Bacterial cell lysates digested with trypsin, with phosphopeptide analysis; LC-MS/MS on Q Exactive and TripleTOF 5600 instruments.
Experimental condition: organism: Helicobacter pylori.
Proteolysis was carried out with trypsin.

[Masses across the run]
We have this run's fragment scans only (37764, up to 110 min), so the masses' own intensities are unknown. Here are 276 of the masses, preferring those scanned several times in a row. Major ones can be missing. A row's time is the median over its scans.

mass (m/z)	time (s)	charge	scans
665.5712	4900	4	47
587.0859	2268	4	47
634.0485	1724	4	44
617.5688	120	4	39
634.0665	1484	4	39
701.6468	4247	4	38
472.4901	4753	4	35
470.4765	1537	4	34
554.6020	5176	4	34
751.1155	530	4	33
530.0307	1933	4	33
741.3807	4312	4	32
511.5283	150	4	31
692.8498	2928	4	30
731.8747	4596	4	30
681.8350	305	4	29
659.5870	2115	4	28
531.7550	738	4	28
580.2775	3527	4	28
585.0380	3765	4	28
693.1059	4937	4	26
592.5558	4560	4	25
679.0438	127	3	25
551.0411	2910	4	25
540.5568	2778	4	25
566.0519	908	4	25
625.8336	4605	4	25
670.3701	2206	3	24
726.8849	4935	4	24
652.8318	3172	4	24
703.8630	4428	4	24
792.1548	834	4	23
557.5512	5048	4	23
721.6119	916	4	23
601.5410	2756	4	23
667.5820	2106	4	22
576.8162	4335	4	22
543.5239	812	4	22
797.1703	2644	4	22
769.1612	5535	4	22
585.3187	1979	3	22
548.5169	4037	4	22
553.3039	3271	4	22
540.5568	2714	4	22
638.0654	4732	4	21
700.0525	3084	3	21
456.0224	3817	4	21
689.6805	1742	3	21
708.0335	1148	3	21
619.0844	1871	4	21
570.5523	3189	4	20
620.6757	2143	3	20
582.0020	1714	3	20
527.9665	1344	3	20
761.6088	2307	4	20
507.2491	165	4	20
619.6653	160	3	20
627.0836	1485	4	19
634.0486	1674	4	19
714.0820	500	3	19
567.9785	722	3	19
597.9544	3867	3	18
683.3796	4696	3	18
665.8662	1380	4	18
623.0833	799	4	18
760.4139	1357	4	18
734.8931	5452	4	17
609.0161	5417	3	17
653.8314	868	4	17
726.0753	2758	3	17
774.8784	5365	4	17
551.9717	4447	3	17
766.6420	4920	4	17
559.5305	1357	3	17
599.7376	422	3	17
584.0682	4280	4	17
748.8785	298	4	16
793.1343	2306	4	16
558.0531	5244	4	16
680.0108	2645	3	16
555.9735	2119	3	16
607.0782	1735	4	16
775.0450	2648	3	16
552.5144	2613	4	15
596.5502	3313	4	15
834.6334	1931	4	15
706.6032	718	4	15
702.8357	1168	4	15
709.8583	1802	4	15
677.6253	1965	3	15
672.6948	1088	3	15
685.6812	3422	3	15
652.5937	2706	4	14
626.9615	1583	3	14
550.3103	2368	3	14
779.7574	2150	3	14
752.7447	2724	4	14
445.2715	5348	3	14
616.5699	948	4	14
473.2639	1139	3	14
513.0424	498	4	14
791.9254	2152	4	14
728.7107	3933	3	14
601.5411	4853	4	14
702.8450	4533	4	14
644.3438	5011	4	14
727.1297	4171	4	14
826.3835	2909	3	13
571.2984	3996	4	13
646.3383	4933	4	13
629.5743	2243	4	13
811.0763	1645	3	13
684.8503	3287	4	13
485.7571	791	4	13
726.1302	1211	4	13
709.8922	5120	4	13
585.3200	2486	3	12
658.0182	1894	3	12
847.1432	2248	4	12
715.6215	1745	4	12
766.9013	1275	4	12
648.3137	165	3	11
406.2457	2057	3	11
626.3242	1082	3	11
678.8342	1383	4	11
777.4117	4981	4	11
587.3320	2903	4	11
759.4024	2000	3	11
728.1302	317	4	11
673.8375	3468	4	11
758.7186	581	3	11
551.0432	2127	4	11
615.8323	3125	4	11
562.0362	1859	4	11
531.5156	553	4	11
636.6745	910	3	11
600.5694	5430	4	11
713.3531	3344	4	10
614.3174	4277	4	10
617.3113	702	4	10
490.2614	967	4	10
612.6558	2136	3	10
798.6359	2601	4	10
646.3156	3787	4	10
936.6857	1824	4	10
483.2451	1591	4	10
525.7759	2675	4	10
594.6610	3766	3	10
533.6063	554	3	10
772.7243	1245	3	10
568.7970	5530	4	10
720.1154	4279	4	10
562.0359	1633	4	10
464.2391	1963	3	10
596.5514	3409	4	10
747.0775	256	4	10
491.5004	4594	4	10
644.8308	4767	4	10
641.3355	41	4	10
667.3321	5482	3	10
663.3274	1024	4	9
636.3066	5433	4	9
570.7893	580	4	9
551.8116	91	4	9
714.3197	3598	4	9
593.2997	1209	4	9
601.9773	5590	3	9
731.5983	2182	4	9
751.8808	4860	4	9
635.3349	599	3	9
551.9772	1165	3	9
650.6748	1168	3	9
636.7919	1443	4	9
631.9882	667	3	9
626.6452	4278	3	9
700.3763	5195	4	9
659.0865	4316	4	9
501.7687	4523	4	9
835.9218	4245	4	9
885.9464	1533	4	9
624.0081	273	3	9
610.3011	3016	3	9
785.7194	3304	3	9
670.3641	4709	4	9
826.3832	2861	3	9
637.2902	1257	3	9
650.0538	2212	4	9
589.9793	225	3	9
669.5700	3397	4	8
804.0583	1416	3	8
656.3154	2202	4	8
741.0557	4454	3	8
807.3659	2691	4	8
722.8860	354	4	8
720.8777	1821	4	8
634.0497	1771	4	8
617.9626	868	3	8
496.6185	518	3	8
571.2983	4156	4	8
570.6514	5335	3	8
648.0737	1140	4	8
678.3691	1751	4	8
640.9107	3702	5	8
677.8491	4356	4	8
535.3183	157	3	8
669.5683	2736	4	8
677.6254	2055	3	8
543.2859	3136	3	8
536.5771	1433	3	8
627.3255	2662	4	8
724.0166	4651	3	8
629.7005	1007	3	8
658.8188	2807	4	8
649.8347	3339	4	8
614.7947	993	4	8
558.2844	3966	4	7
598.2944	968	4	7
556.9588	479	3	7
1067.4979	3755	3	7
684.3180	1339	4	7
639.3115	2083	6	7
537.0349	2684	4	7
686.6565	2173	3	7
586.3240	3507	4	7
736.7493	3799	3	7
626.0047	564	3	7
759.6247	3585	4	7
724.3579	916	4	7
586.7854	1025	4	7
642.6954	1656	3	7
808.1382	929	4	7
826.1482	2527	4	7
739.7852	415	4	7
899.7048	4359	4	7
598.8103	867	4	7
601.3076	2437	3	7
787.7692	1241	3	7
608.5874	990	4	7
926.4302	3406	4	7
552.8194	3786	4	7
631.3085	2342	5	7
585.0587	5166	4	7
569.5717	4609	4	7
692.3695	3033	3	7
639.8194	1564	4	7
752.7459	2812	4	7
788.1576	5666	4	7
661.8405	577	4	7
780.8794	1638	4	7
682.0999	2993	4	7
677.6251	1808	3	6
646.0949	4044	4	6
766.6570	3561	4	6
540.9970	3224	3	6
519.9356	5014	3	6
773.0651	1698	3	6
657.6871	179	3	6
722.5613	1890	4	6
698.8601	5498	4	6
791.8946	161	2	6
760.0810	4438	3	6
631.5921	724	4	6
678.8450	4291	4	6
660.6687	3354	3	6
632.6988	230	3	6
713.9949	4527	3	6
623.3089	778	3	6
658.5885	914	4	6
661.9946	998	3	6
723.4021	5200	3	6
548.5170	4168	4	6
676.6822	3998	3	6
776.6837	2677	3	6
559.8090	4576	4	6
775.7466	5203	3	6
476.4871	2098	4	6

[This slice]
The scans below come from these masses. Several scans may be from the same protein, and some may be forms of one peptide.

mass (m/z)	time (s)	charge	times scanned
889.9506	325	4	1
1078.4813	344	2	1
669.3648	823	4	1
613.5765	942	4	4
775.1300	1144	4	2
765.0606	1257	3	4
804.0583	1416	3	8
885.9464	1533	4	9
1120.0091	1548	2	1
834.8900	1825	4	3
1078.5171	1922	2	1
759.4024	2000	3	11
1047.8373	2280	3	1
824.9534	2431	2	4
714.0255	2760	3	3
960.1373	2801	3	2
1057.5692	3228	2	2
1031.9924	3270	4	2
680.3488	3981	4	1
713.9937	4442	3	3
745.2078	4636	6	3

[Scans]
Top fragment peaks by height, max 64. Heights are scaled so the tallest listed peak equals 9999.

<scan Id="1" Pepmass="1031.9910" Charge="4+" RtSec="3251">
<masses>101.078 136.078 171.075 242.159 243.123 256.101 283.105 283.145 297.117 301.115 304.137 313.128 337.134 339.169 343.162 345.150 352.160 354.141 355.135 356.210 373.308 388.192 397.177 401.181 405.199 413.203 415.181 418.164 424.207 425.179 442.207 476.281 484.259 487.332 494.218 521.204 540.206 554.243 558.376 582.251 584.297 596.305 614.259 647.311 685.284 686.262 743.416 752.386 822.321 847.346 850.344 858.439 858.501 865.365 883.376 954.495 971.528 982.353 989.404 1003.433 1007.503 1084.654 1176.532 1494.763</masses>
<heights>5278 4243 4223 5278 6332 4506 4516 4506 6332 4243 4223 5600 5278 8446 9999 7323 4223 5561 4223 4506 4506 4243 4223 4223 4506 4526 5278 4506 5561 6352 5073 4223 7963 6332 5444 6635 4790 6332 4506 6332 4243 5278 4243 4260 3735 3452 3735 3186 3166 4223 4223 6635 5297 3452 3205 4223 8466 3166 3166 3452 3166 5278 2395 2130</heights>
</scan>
Peaks accounted for: none
Likeliest peptide: no peptide assigned

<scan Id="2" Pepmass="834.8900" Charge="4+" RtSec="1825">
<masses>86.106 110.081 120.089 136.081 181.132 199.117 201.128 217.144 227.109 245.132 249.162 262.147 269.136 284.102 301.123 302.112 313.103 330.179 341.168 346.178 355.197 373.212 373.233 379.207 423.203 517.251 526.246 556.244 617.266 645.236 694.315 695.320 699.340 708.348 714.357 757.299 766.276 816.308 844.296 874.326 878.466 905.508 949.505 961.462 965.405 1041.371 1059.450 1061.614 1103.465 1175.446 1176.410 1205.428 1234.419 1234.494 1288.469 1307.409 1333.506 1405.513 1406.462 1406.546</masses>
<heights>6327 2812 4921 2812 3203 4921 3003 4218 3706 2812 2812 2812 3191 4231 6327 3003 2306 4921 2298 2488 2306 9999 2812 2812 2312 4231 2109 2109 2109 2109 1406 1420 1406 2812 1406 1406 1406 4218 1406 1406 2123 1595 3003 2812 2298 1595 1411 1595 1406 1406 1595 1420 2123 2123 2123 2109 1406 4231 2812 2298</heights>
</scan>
Peaks accounted for: y3 = 373.212 | y6 = 708.348 | y8 = 878.466 | y9 = 949.505 | y3-18 = 355.197 | b17-18^2 = 965.405
Likeliest peptide: NGEMLIVMDDEDRENEGDLVLAGIFSTPEK
Chance of being right: 60%
From: 3,4-dihydroxy-2-butanone 4-phosphate synthase (ribB, A0A7K1P0M6), if the peptide is right

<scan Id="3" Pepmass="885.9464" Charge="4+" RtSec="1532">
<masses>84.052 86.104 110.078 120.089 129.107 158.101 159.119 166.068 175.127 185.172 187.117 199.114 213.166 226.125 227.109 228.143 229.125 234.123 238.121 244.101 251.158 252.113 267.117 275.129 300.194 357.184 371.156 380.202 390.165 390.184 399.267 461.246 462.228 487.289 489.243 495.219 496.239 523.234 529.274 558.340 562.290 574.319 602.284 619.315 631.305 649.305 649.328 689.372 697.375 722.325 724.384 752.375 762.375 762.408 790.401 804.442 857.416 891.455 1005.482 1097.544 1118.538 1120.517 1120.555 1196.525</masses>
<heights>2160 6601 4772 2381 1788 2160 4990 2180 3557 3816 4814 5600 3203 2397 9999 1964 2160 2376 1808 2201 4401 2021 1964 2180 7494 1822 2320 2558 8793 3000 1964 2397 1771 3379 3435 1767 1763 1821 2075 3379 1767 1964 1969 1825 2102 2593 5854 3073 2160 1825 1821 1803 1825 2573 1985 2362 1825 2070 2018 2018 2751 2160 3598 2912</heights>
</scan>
Peaks accounted for: y4 = 461.246 | y10 = 1118.538 | b3 = 300.194 | b4 = 399.267
Likeliest peptide: SVIVLPEYVINPFFHHNMGLDVNEISDQSAR
Chance of being right: 60%
From: a variant or close relative of Carbon-nitrogen hydrolase family protein (EC547_05010, A0AB37UZ00), if the peptide is right

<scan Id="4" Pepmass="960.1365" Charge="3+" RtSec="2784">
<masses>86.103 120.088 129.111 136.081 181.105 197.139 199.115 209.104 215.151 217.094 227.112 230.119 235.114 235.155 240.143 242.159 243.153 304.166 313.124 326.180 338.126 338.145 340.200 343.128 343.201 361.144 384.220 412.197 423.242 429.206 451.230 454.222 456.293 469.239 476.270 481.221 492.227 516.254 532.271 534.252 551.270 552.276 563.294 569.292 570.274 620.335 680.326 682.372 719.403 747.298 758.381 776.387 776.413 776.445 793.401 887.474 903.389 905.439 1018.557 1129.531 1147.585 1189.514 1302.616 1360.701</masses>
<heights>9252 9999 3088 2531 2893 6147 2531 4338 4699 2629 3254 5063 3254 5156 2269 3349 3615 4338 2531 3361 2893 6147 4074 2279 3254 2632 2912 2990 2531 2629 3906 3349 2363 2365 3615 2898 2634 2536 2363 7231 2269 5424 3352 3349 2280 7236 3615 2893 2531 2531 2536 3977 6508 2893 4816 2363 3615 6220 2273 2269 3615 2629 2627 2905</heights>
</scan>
Peaks accounted for: y4 = 476.270 | y5 = 563.294 | y6 = 620.335 | y7 = 719.403 | y8 = 776.413 | y10 = 1018.557 | y11 = 1147.585 | y14 = 1360.701 | b5 = 570.274 | b11 = 1302.616 | b5-18 = 552.276 | b6-18 = 680.326 | b7-18 = 793.401 | int LC(cam)AF = 492.227 | int PEITQ = 569.292 | int PEITQL = 682.372
Likeliest peptide: EPEITQLC(cam)AFLQSGGVEIEGVGSSELK isolated at M+1
Chance of being right: 90%
From: a variant or close relative of UDP-N-acetylglucosamine 1-carboxyvinyltransferase (murA, P56189)

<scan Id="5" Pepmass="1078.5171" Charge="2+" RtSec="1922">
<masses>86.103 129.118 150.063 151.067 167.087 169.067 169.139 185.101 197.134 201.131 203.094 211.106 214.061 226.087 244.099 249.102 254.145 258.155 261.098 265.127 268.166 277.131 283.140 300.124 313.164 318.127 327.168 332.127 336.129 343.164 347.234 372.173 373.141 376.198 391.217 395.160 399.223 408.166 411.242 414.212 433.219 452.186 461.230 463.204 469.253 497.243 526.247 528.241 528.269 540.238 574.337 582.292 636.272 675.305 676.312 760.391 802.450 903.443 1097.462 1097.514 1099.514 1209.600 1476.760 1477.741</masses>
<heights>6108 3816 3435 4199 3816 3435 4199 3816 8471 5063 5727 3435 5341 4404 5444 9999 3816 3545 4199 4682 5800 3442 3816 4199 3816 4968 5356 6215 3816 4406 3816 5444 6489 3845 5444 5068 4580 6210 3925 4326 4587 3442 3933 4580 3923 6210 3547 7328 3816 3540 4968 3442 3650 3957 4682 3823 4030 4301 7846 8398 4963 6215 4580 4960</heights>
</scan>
Peaks accounted for: y3 = 347.234 | y10 = 1209.600 | y13 = 1476.760
Likeliest peptide: TM(ox)SSGVTPVAMEFLDNLSIK
Chance of being right: 55%
Also possible: TMSSGVTPVAM(ox)EFLDNLSIK [5%]
These differ only in where the modification sits.
From: Glycolate oxidase subunit (GlcD) (HP_0509, O25250), if the peptide is right

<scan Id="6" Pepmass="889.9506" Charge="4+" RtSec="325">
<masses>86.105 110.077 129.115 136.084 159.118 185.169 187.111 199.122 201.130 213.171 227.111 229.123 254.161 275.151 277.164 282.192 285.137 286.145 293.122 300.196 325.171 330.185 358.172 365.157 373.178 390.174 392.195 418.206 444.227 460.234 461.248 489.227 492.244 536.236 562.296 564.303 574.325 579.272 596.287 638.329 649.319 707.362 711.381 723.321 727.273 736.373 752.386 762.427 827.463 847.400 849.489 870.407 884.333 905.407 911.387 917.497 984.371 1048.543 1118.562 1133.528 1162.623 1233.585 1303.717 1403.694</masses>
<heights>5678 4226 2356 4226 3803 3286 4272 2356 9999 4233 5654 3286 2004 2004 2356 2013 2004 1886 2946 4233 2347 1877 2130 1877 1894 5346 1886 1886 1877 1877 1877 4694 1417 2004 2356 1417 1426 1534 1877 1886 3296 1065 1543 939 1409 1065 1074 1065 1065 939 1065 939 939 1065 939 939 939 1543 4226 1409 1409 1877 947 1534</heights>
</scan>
Peaks accounted for: y4 = 461.248 | y10 = 1118.562 | y11 = 1233.585 | y13 = 1403.694 | b2 = 187.111 | b3 = 300.196 | b20^2 = 1162.623 | y4-17 = 444.227 | Imm-R = 129.115
Likeliest peptide: SVIVLPEYVINPFFHHNM(ox)GLDVNEISDQSAR
Chance of being right: 60%
From: a variant or close relative of Carbon-nitrogen hydrolase family protein (EC547_05010, A0AB37UZ00), if the peptide is right

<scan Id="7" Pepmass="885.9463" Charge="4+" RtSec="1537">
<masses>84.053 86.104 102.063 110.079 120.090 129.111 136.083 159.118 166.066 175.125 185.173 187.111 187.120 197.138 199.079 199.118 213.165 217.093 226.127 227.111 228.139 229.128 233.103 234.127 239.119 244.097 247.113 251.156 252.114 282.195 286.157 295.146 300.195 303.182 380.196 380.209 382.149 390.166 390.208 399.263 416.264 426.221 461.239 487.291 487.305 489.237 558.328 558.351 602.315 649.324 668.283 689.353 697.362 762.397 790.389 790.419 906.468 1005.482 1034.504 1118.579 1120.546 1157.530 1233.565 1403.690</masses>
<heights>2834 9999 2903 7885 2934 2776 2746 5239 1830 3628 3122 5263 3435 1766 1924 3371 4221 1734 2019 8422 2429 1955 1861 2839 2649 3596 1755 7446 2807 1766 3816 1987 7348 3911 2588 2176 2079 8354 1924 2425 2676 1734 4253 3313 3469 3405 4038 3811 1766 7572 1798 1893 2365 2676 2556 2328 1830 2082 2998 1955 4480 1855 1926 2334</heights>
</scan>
Peaks accounted for: y4 = 461.239 | y11 = 1233.565 | y13 = 1403.690 | y20^2 = 1157.530 | b2 = 187.111 | b3 = 300.195 | b4 = 399.263 | y2-17 = 229.128
Likeliest peptide: SVIVLPEYVINPFFHHNMGLDVNEISDQSAR
Chance of being right: 60%
From: a variant or close relative of Carbon-nitrogen hydrolase family protein (EC547_05010, A0AB37UZ00), if the peptide is right

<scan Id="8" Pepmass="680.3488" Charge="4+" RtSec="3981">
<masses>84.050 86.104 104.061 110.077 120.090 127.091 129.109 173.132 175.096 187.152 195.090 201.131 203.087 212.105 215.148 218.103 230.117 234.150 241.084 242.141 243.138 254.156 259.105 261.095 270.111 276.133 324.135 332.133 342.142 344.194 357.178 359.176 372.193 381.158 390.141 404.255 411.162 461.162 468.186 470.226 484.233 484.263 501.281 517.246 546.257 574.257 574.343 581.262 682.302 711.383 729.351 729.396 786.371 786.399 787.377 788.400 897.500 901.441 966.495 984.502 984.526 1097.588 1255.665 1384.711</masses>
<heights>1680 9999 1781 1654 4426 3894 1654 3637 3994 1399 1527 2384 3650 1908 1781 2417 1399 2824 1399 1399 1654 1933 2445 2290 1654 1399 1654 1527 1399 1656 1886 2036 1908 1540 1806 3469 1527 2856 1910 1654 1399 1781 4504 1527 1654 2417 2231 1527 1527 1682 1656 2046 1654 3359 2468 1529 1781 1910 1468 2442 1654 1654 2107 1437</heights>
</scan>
Peaks accounted for: y4 = 404.255 | y10 = 984.502 | y11 = 1097.588 | y13 = 1255.665 | y14 = 1384.711 | b2 = 203.087 | b3 = 332.133 | b4 = 461.162 | b5 = 574.257 | y10-18 = 966.495 | a5 = 546.257
Likeliest peptide: AMEEIFQAAINLEGTLSGEHGIGLSK isolated at M+3
Chance of being right: 75%
Also possible: AMEEIFQAAIN(deam)LEGTLSGEHGIGLSK isolated at M+2 [5%]
The extra dalton could be deamidation or an isotope peak.
From: a variant or close relative of Glycolate oxidase subunit (GlcD) (HP_0509, O25250), if the peptide is right

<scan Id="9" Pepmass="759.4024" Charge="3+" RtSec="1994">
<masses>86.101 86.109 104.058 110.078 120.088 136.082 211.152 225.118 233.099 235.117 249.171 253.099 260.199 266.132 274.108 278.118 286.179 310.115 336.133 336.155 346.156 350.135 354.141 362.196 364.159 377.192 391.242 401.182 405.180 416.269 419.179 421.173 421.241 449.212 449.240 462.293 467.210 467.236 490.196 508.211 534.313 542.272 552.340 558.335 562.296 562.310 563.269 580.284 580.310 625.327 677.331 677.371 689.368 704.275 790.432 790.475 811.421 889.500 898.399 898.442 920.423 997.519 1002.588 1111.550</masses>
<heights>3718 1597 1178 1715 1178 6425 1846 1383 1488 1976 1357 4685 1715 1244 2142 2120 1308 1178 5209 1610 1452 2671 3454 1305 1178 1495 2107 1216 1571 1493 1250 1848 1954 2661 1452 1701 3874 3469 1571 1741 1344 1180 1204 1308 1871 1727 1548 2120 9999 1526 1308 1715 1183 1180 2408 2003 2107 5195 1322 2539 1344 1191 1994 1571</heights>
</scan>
Peaks accounted for: y2 = 260.199 | y3 = 391.242 | y5 = 625.327 | y8 = 898.442 | y9 = 997.519 | y10 = 1111.550 | b3 = 354.141 | b5 = 580.310 | b6 = 677.371 | b7 = 790.432 | b8 = 889.500 | b9 = 1002.588 | b3-18 = 336.133 | b4-18 = 449.212 | b5-18 = 562.296 | int GEY = 350.135 | int GEYA = 421.173
Likeliest peptide: DHTLLPLVLYNVSGEYAMLK
Chance of being right: 99%
From: a variant or close relative of Delta-aminolevulinic acid dehydratase (hemB, Q9ZMR8)

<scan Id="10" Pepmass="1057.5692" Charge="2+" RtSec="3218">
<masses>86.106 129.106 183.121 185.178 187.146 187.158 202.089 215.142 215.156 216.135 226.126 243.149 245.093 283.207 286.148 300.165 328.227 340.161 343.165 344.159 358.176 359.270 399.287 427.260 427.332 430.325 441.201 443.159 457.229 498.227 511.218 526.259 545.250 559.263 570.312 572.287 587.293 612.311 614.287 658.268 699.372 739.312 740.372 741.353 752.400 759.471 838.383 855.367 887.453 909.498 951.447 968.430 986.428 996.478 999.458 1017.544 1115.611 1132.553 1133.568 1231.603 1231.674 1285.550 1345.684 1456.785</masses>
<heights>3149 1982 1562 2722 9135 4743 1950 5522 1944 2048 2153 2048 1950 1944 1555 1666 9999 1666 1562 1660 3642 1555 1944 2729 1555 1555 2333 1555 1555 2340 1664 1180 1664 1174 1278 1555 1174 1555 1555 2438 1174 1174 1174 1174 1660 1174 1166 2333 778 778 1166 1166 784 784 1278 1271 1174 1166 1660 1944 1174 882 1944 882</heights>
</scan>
Peaks accounted for: y3 = 359.270 | y7 = 759.471 | y12 = 1231.674 | b2 = 215.142 | b3 = 328.227 | a2 = 187.146 | int LVVD = 427.260
Likeliest peptide: TILVVDEIVDSGNSLEAVLK
Chance of being right: 90%
From: Nicotinate phosphoribosyltransferase (AM496_03995, A0ABD4B6H3)

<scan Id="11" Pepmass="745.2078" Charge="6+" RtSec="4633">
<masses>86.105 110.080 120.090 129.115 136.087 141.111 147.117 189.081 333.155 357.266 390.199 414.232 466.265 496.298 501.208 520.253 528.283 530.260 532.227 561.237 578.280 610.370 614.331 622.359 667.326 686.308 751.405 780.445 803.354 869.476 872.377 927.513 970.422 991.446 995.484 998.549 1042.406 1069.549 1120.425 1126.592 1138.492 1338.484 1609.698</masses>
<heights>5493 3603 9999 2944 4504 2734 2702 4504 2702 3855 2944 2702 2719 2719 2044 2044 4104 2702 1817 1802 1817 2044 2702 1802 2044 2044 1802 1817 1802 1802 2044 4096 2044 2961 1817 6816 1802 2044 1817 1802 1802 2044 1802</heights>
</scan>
Peaks accounted for: b4 = 496.298 | b7 = 780.445 | b8 = 927.513 | b9 = 998.549 | y16-17^2 = 995.484 | Imm-R = 129.115
Likeliest peptide: IPVWVANFALANYGSGALMGVPAC(cam)DERDFEFANLYHIPIK
Chance of being right: 60%
From: Leucine--tRNA ligase (leuS, Q9ZJ63), if the peptide is right

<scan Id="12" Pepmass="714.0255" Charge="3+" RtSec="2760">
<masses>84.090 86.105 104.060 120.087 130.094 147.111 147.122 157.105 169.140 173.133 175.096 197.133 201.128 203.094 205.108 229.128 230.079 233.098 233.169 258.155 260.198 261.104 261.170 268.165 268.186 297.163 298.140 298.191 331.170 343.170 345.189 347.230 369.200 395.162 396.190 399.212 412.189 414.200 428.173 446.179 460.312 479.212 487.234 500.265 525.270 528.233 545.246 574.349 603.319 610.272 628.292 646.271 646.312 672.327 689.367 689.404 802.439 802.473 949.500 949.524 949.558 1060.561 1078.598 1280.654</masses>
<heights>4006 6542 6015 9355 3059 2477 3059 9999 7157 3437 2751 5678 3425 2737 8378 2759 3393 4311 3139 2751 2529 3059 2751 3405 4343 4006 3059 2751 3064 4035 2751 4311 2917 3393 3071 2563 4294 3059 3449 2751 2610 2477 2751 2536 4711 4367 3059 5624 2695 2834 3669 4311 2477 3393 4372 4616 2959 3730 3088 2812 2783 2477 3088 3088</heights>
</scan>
Peaks accounted for: y1 = 147.111 | y2 = 260.198 | y3 = 347.230 | y4 = 460.312 | y5 = 574.349 | y6^2 = 345.189 | y7 = 802.473 | y8 = 949.524 | y9 = 1078.598 | y11 = 1280.654 | b2 = 233.098 | y9-18 = 1060.561 | b5-18 = 446.179 | b6-18 = 545.246
Likeliest peptide: TMSSGVTPVAMEFLDNLSIK
Chance of being right: 99%
From: Glycolate oxidase subunit (GlcD) (HP_0509, O25250)

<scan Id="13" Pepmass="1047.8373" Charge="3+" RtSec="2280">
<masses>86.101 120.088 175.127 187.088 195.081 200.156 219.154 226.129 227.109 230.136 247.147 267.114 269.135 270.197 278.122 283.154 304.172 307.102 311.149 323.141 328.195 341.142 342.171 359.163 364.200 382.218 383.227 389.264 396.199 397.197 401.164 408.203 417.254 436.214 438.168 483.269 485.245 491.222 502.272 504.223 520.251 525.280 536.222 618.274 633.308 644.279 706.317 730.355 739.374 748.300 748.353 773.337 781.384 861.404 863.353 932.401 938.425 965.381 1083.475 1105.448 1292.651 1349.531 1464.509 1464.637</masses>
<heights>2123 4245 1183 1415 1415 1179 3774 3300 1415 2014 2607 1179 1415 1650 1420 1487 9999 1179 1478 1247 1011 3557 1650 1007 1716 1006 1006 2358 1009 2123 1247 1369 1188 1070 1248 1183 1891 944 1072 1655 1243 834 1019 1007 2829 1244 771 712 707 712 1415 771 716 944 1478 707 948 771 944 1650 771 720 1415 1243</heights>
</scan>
Peaks accounted for: none
Likeliest peptide: no confident match

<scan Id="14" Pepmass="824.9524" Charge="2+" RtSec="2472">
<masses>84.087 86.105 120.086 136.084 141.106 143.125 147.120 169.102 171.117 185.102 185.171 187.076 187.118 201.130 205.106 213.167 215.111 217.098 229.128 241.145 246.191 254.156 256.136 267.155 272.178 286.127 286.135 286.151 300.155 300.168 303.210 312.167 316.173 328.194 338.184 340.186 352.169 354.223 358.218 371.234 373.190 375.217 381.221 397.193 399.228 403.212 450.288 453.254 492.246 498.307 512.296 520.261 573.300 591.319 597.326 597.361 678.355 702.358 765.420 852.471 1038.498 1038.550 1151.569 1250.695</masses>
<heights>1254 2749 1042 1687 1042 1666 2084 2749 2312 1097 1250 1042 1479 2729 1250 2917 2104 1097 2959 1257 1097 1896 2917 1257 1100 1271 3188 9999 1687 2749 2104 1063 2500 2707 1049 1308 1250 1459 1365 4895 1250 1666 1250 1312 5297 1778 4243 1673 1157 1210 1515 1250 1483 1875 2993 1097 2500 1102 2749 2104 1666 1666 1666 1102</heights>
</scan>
Peaks accounted for: y11 = 1250.695 | b2 = 286.151 | b3 = 399.228 | b4 = 498.307 | b3-18 = 381.221 | a3 = 371.234
Likeliest peptide: ERLVFDGMEIALKK
Chance of being right: 45%
Also possible: VADLVLWSPAFFGVK [25%]
The fragments do not clearly separate these candidates.
From: Type III pantothenate kinase (coaX, O25533), if the peptide is right

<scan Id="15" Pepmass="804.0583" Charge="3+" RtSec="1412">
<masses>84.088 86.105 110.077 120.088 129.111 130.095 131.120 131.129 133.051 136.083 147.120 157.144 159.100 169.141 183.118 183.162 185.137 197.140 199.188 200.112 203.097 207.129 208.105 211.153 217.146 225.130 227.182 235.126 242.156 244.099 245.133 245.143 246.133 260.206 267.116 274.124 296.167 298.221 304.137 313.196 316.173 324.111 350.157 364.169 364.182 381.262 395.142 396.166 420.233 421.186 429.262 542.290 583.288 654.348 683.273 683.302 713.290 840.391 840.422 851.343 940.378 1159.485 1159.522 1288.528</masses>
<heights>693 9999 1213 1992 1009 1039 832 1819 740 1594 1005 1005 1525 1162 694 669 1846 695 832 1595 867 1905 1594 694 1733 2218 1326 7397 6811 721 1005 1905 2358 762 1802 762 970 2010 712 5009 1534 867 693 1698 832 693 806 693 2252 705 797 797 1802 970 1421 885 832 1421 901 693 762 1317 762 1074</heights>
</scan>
Peaks accounted for: y3 = 420.233 | y4 = 583.288 | y6 = 840.422 | y9 = 1159.522
Likeliest peptide: IQAILMAFPHEFGDWAYC(cam)IK
Chance of being right: 60%
From: Agmatine/peptidylarginine deiminase (HG562_00245, A0AAE7P5M7), if the peptide is right

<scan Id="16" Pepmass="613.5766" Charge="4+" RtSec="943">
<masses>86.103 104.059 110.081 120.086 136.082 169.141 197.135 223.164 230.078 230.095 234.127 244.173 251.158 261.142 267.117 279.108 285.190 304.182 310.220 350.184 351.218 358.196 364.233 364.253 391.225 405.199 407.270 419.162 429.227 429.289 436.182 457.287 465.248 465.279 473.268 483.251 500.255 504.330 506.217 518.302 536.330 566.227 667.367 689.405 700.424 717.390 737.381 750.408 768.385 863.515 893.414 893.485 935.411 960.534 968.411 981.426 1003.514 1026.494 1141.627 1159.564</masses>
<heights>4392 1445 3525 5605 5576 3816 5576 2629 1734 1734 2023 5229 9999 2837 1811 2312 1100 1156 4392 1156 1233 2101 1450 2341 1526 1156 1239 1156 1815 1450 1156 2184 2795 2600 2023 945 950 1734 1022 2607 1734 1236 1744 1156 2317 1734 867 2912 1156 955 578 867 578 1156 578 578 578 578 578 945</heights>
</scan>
Peaks accounted for: none
Likeliest peptide: no peptide assigned

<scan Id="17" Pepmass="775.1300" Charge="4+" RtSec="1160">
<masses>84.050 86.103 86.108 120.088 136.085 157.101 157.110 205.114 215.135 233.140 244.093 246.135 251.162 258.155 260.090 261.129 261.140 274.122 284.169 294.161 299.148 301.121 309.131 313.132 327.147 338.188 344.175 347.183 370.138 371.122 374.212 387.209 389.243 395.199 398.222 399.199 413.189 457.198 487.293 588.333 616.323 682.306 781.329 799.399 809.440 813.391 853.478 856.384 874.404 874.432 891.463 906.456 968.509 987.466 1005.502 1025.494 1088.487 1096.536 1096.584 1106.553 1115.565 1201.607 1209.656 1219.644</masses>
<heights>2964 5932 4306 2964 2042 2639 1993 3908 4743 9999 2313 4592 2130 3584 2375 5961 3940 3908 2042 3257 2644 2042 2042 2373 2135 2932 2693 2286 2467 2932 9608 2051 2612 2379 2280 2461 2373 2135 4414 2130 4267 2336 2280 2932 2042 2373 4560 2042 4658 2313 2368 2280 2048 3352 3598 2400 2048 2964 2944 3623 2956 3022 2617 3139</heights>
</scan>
Peaks accounted for: y3 = 389.243 | y7 = 891.463 | y8 = 1005.502 | y9 = 1106.553 | y10 = 1219.644 | y7-17 = 874.432 | y10-18 = 1201.607
Likeliest peptide: TMPYILEGGSIESDGAGSILTNTQC(cam)LLEK
Chance of being right: 60%
From: Agmatine/peptidylarginine deiminase (HG562_00245, A0AAE7P5M7), if the peptide is right

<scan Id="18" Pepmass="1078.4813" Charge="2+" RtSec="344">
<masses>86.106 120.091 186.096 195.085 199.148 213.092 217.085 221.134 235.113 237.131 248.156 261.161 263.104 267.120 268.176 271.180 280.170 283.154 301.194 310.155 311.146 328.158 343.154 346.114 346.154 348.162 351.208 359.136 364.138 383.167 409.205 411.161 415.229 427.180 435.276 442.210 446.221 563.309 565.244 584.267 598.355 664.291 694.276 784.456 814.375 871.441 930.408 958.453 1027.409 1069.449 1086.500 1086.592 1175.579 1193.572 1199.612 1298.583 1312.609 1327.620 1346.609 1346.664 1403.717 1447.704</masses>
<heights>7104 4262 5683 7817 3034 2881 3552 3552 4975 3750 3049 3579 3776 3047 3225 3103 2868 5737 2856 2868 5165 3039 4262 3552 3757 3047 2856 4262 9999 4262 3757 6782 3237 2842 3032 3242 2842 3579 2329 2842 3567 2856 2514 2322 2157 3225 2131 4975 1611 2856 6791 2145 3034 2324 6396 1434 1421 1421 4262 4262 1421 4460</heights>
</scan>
Peaks accounted for: y3 = 435.276 | y6 = 871.441 | y9 = 1199.612 | y10 = 1346.664 | y2-17 = 271.180
Likeliest peptide: ETDTM(ox)DTFIQSSWYFLR
Chance of being right: 90%
From: Leucine--tRNA ligase (leuS, Q9ZJ63)

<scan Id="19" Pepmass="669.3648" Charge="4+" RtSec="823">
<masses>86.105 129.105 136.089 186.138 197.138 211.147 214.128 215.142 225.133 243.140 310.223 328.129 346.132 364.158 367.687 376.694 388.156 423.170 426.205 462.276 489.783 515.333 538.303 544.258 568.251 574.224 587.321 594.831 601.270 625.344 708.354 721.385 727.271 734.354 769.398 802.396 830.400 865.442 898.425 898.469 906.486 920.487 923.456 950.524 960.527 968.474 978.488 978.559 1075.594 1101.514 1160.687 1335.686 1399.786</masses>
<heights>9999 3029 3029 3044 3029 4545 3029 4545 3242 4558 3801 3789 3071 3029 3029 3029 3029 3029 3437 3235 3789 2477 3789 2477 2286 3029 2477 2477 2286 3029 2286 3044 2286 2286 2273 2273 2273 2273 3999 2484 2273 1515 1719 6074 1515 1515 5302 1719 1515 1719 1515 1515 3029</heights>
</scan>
Peaks accounted for: y4 = 462.276 | y5 = 625.344 | y8 = 898.425 | b6^2 = 376.694 | b7 = 865.442 | b9 = 1075.594 | b9^2 = 538.303 | b10^2 = 594.831 | b6-18 = 734.354 | b6-18^2 = 367.687 | b8-18 = 960.527 | a2 = 215.142
Likeliest peptide: EIRDHTLLPLVLYNVSGEYAMLK
Chance of being right: 90%
From: a variant or close relative of Delta-aminolevulinic acid dehydratase (hemB, Q9ZMR8)

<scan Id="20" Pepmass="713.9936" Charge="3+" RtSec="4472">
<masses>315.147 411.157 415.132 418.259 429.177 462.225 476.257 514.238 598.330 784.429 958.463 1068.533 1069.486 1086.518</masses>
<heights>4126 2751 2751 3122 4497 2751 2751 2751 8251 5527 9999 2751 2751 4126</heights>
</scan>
Peaks accounted for: y4 = 598.330 | y5 = 784.429 | y7 = 958.463 | y8 = 1086.518 | y8-18 = 1068.533
Likeliest peptide: ETDTMDTFIQSSWYFLR
Chance of being right: 90%
From: Leucine--tRNA ligase (leuS, Q9ZJ63)

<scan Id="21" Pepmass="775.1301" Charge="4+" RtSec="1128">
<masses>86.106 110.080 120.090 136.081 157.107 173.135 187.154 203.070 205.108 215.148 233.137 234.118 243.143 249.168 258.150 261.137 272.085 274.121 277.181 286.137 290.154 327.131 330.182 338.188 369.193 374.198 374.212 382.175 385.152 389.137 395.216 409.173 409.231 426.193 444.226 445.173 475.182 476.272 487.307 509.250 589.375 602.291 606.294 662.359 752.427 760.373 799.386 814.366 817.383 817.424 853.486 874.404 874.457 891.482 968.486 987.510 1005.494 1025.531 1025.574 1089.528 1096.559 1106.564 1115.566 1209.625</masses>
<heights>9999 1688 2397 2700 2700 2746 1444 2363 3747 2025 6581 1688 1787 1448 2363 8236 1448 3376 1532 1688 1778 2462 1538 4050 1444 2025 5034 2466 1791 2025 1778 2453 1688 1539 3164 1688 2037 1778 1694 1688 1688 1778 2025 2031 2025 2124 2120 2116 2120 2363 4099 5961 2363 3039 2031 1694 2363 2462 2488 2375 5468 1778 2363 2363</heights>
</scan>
Peaks accounted for: y5 = 662.359 | y7 = 891.482 | y8 = 1005.494 | y9 = 1106.564 | y18^2 = 968.486 | b5 = 606.294 | y2-18 = 258.150 | y7-17 = 874.457 | y8-18 = 987.510 | y9-17 = 1089.528
Likeliest peptide: TMPYILEGGSIESDGAGSILTNTQC(cam)LLEK
Chance of being right: 60%
From: Agmatine/peptidylarginine deiminase (HG562_00245, A0AAE7P5M7), if the peptide is right

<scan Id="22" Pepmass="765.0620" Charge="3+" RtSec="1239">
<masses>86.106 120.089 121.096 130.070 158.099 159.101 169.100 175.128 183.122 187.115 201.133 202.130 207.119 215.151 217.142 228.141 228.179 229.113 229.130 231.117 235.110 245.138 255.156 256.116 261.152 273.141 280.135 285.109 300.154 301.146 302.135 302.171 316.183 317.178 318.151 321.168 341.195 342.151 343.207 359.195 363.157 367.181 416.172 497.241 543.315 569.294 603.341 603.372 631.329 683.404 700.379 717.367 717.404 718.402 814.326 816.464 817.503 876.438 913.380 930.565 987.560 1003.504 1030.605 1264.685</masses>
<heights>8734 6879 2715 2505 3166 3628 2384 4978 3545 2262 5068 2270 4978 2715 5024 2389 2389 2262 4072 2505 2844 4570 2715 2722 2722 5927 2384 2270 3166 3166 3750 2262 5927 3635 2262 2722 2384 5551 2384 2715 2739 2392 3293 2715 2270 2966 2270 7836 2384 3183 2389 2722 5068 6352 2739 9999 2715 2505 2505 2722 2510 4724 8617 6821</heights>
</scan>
Peaks accounted for: y5 = 603.372 | y6 = 717.404 | y7 = 816.464 | y9 = 1030.605 | y11 = 1264.685 | y6-17 = 700.379 | b5-18 = 497.241 | b8-17 = 814.326 | b9-17 = 913.380
Likeliest peptide: LNSAEDNSVVSFTLVNPFALR
Chance of being right: 90%
From: Flagellar assembly factor FliW (fliW, A0ABD7CEF6)

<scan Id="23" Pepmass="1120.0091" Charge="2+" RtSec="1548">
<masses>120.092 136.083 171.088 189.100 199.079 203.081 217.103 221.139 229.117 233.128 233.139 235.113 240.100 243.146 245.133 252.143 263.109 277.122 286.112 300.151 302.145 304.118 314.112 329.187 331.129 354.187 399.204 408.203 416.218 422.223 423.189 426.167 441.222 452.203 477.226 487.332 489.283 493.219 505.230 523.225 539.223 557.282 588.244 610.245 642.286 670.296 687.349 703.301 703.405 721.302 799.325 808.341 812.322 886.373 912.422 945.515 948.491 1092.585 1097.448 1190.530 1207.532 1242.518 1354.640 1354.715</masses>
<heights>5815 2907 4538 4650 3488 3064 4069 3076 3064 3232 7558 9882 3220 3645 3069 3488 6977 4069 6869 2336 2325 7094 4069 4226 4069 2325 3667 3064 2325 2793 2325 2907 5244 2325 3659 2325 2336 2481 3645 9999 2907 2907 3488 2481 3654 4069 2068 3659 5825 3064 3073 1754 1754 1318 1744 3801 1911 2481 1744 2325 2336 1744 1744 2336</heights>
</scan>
Peaks accounted for: y4 = 487.332 | y6 = 703.405 | y8 = 945.515 | y9 = 1092.585 | y11 = 1354.715 | b3 = 304.118 | b3-18 = 286.112
Likeliest peptide: TSDFSSPYFDFEIDTNLLK
Chance of being right: 90%
From: Anaphase-promoting protein (AA973_06930, A0A1A9HCR9)

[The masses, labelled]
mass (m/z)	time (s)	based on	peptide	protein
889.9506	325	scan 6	SVIVLPEYVINPFFHHNM(ox)GLDVNEISDQSAR (uncertain)	a variant or close relative of Carbon-nitrogen hydrolase family protein (A0AB37UZ00), if the peptide is right
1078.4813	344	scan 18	ETDTM(ox)DTFIQSSWYFLR	leuS
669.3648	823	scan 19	EIRDHTLLPLVLYNVSGEYAMLK	a variant or close relative of hemB
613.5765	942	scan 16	unknown	-
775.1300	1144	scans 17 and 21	TMPYILEGGSIESDGAGSILTNTQC(cam)LLEK (uncertain)	Agmatine/peptidylarginine deiminase (A0AAE7P5M7), if the peptide is right
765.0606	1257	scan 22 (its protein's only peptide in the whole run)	LNSAEDNSVVSFTLVNPFALR	fliW (rests on one peptide)
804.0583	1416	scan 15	IQAILMAFPHEFGDWAYC(cam)IK (uncertain)	Agmatine/peptidylarginine deiminase (A0AAE7P5M7), if the peptide is right
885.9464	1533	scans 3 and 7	SVIVLPEYVINPFFHHNMGLDVNEISDQSAR (uncertain)	a variant or close relative of Carbon-nitrogen hydrolase family protein (A0AB37UZ00), if the peptide is right
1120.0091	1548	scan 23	TSDFSSPYFDFEIDTNLLK	Anaphase-promoting protein (A0A1A9HCR9)
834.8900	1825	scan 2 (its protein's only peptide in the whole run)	NGEMLIVMDDEDRENEGDLVLAGIFSTPEK (uncertain)	ribB, if the peptide is right (rests on one peptide)
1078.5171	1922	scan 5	TM(ox)SSGVTPVAMEFLDNLSIK (uncertain)	Glycolate oxidase subunit (GlcD) (O25250), if the peptide is right
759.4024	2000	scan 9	DHTLLPLVLYNVSGEYAMLK	a variant or close relative of hemB
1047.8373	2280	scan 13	unknown	-
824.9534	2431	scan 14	ERLVFDGMEIALKK (only a guess)	coaX, if the peptide is right
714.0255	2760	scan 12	TMSSGVTPVAMEFLDNLSIK	Glycolate oxidase subunit (GlcD) (O25250)
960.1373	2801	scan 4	EPEITQLC(cam)AFLQSGGVEIEGVGSSELK isolated at M+1	a variant or close relative of murA
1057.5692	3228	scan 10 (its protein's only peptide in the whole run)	TILVVDEIVDSGNSLEAVLK	Nicotinate phosphoribosyltransferase (A0ABD4B6H3) (rests on one peptide)
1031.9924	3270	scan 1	unknown	-
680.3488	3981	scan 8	AMEEIFQAAINLEGTLSGEHGIGLSK isolated at M+3 (uncertain)	a variant or close relative of Glycolate oxidase subunit (GlcD) (O25250), if the peptide is right
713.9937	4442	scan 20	ETDTMDTFIQSSWYFLR	leuS
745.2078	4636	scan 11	IPVWVANFALANYGSGALMGVPAC(cam)DERDFEFANLYHIPIK (uncertain)	leuS, if the peptide is right

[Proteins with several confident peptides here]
- Scans 9 and 19: 2 peptides of Delta-aminolevulinic acid dehydratase (hemB, Q9ZMR8) or of its close relatives.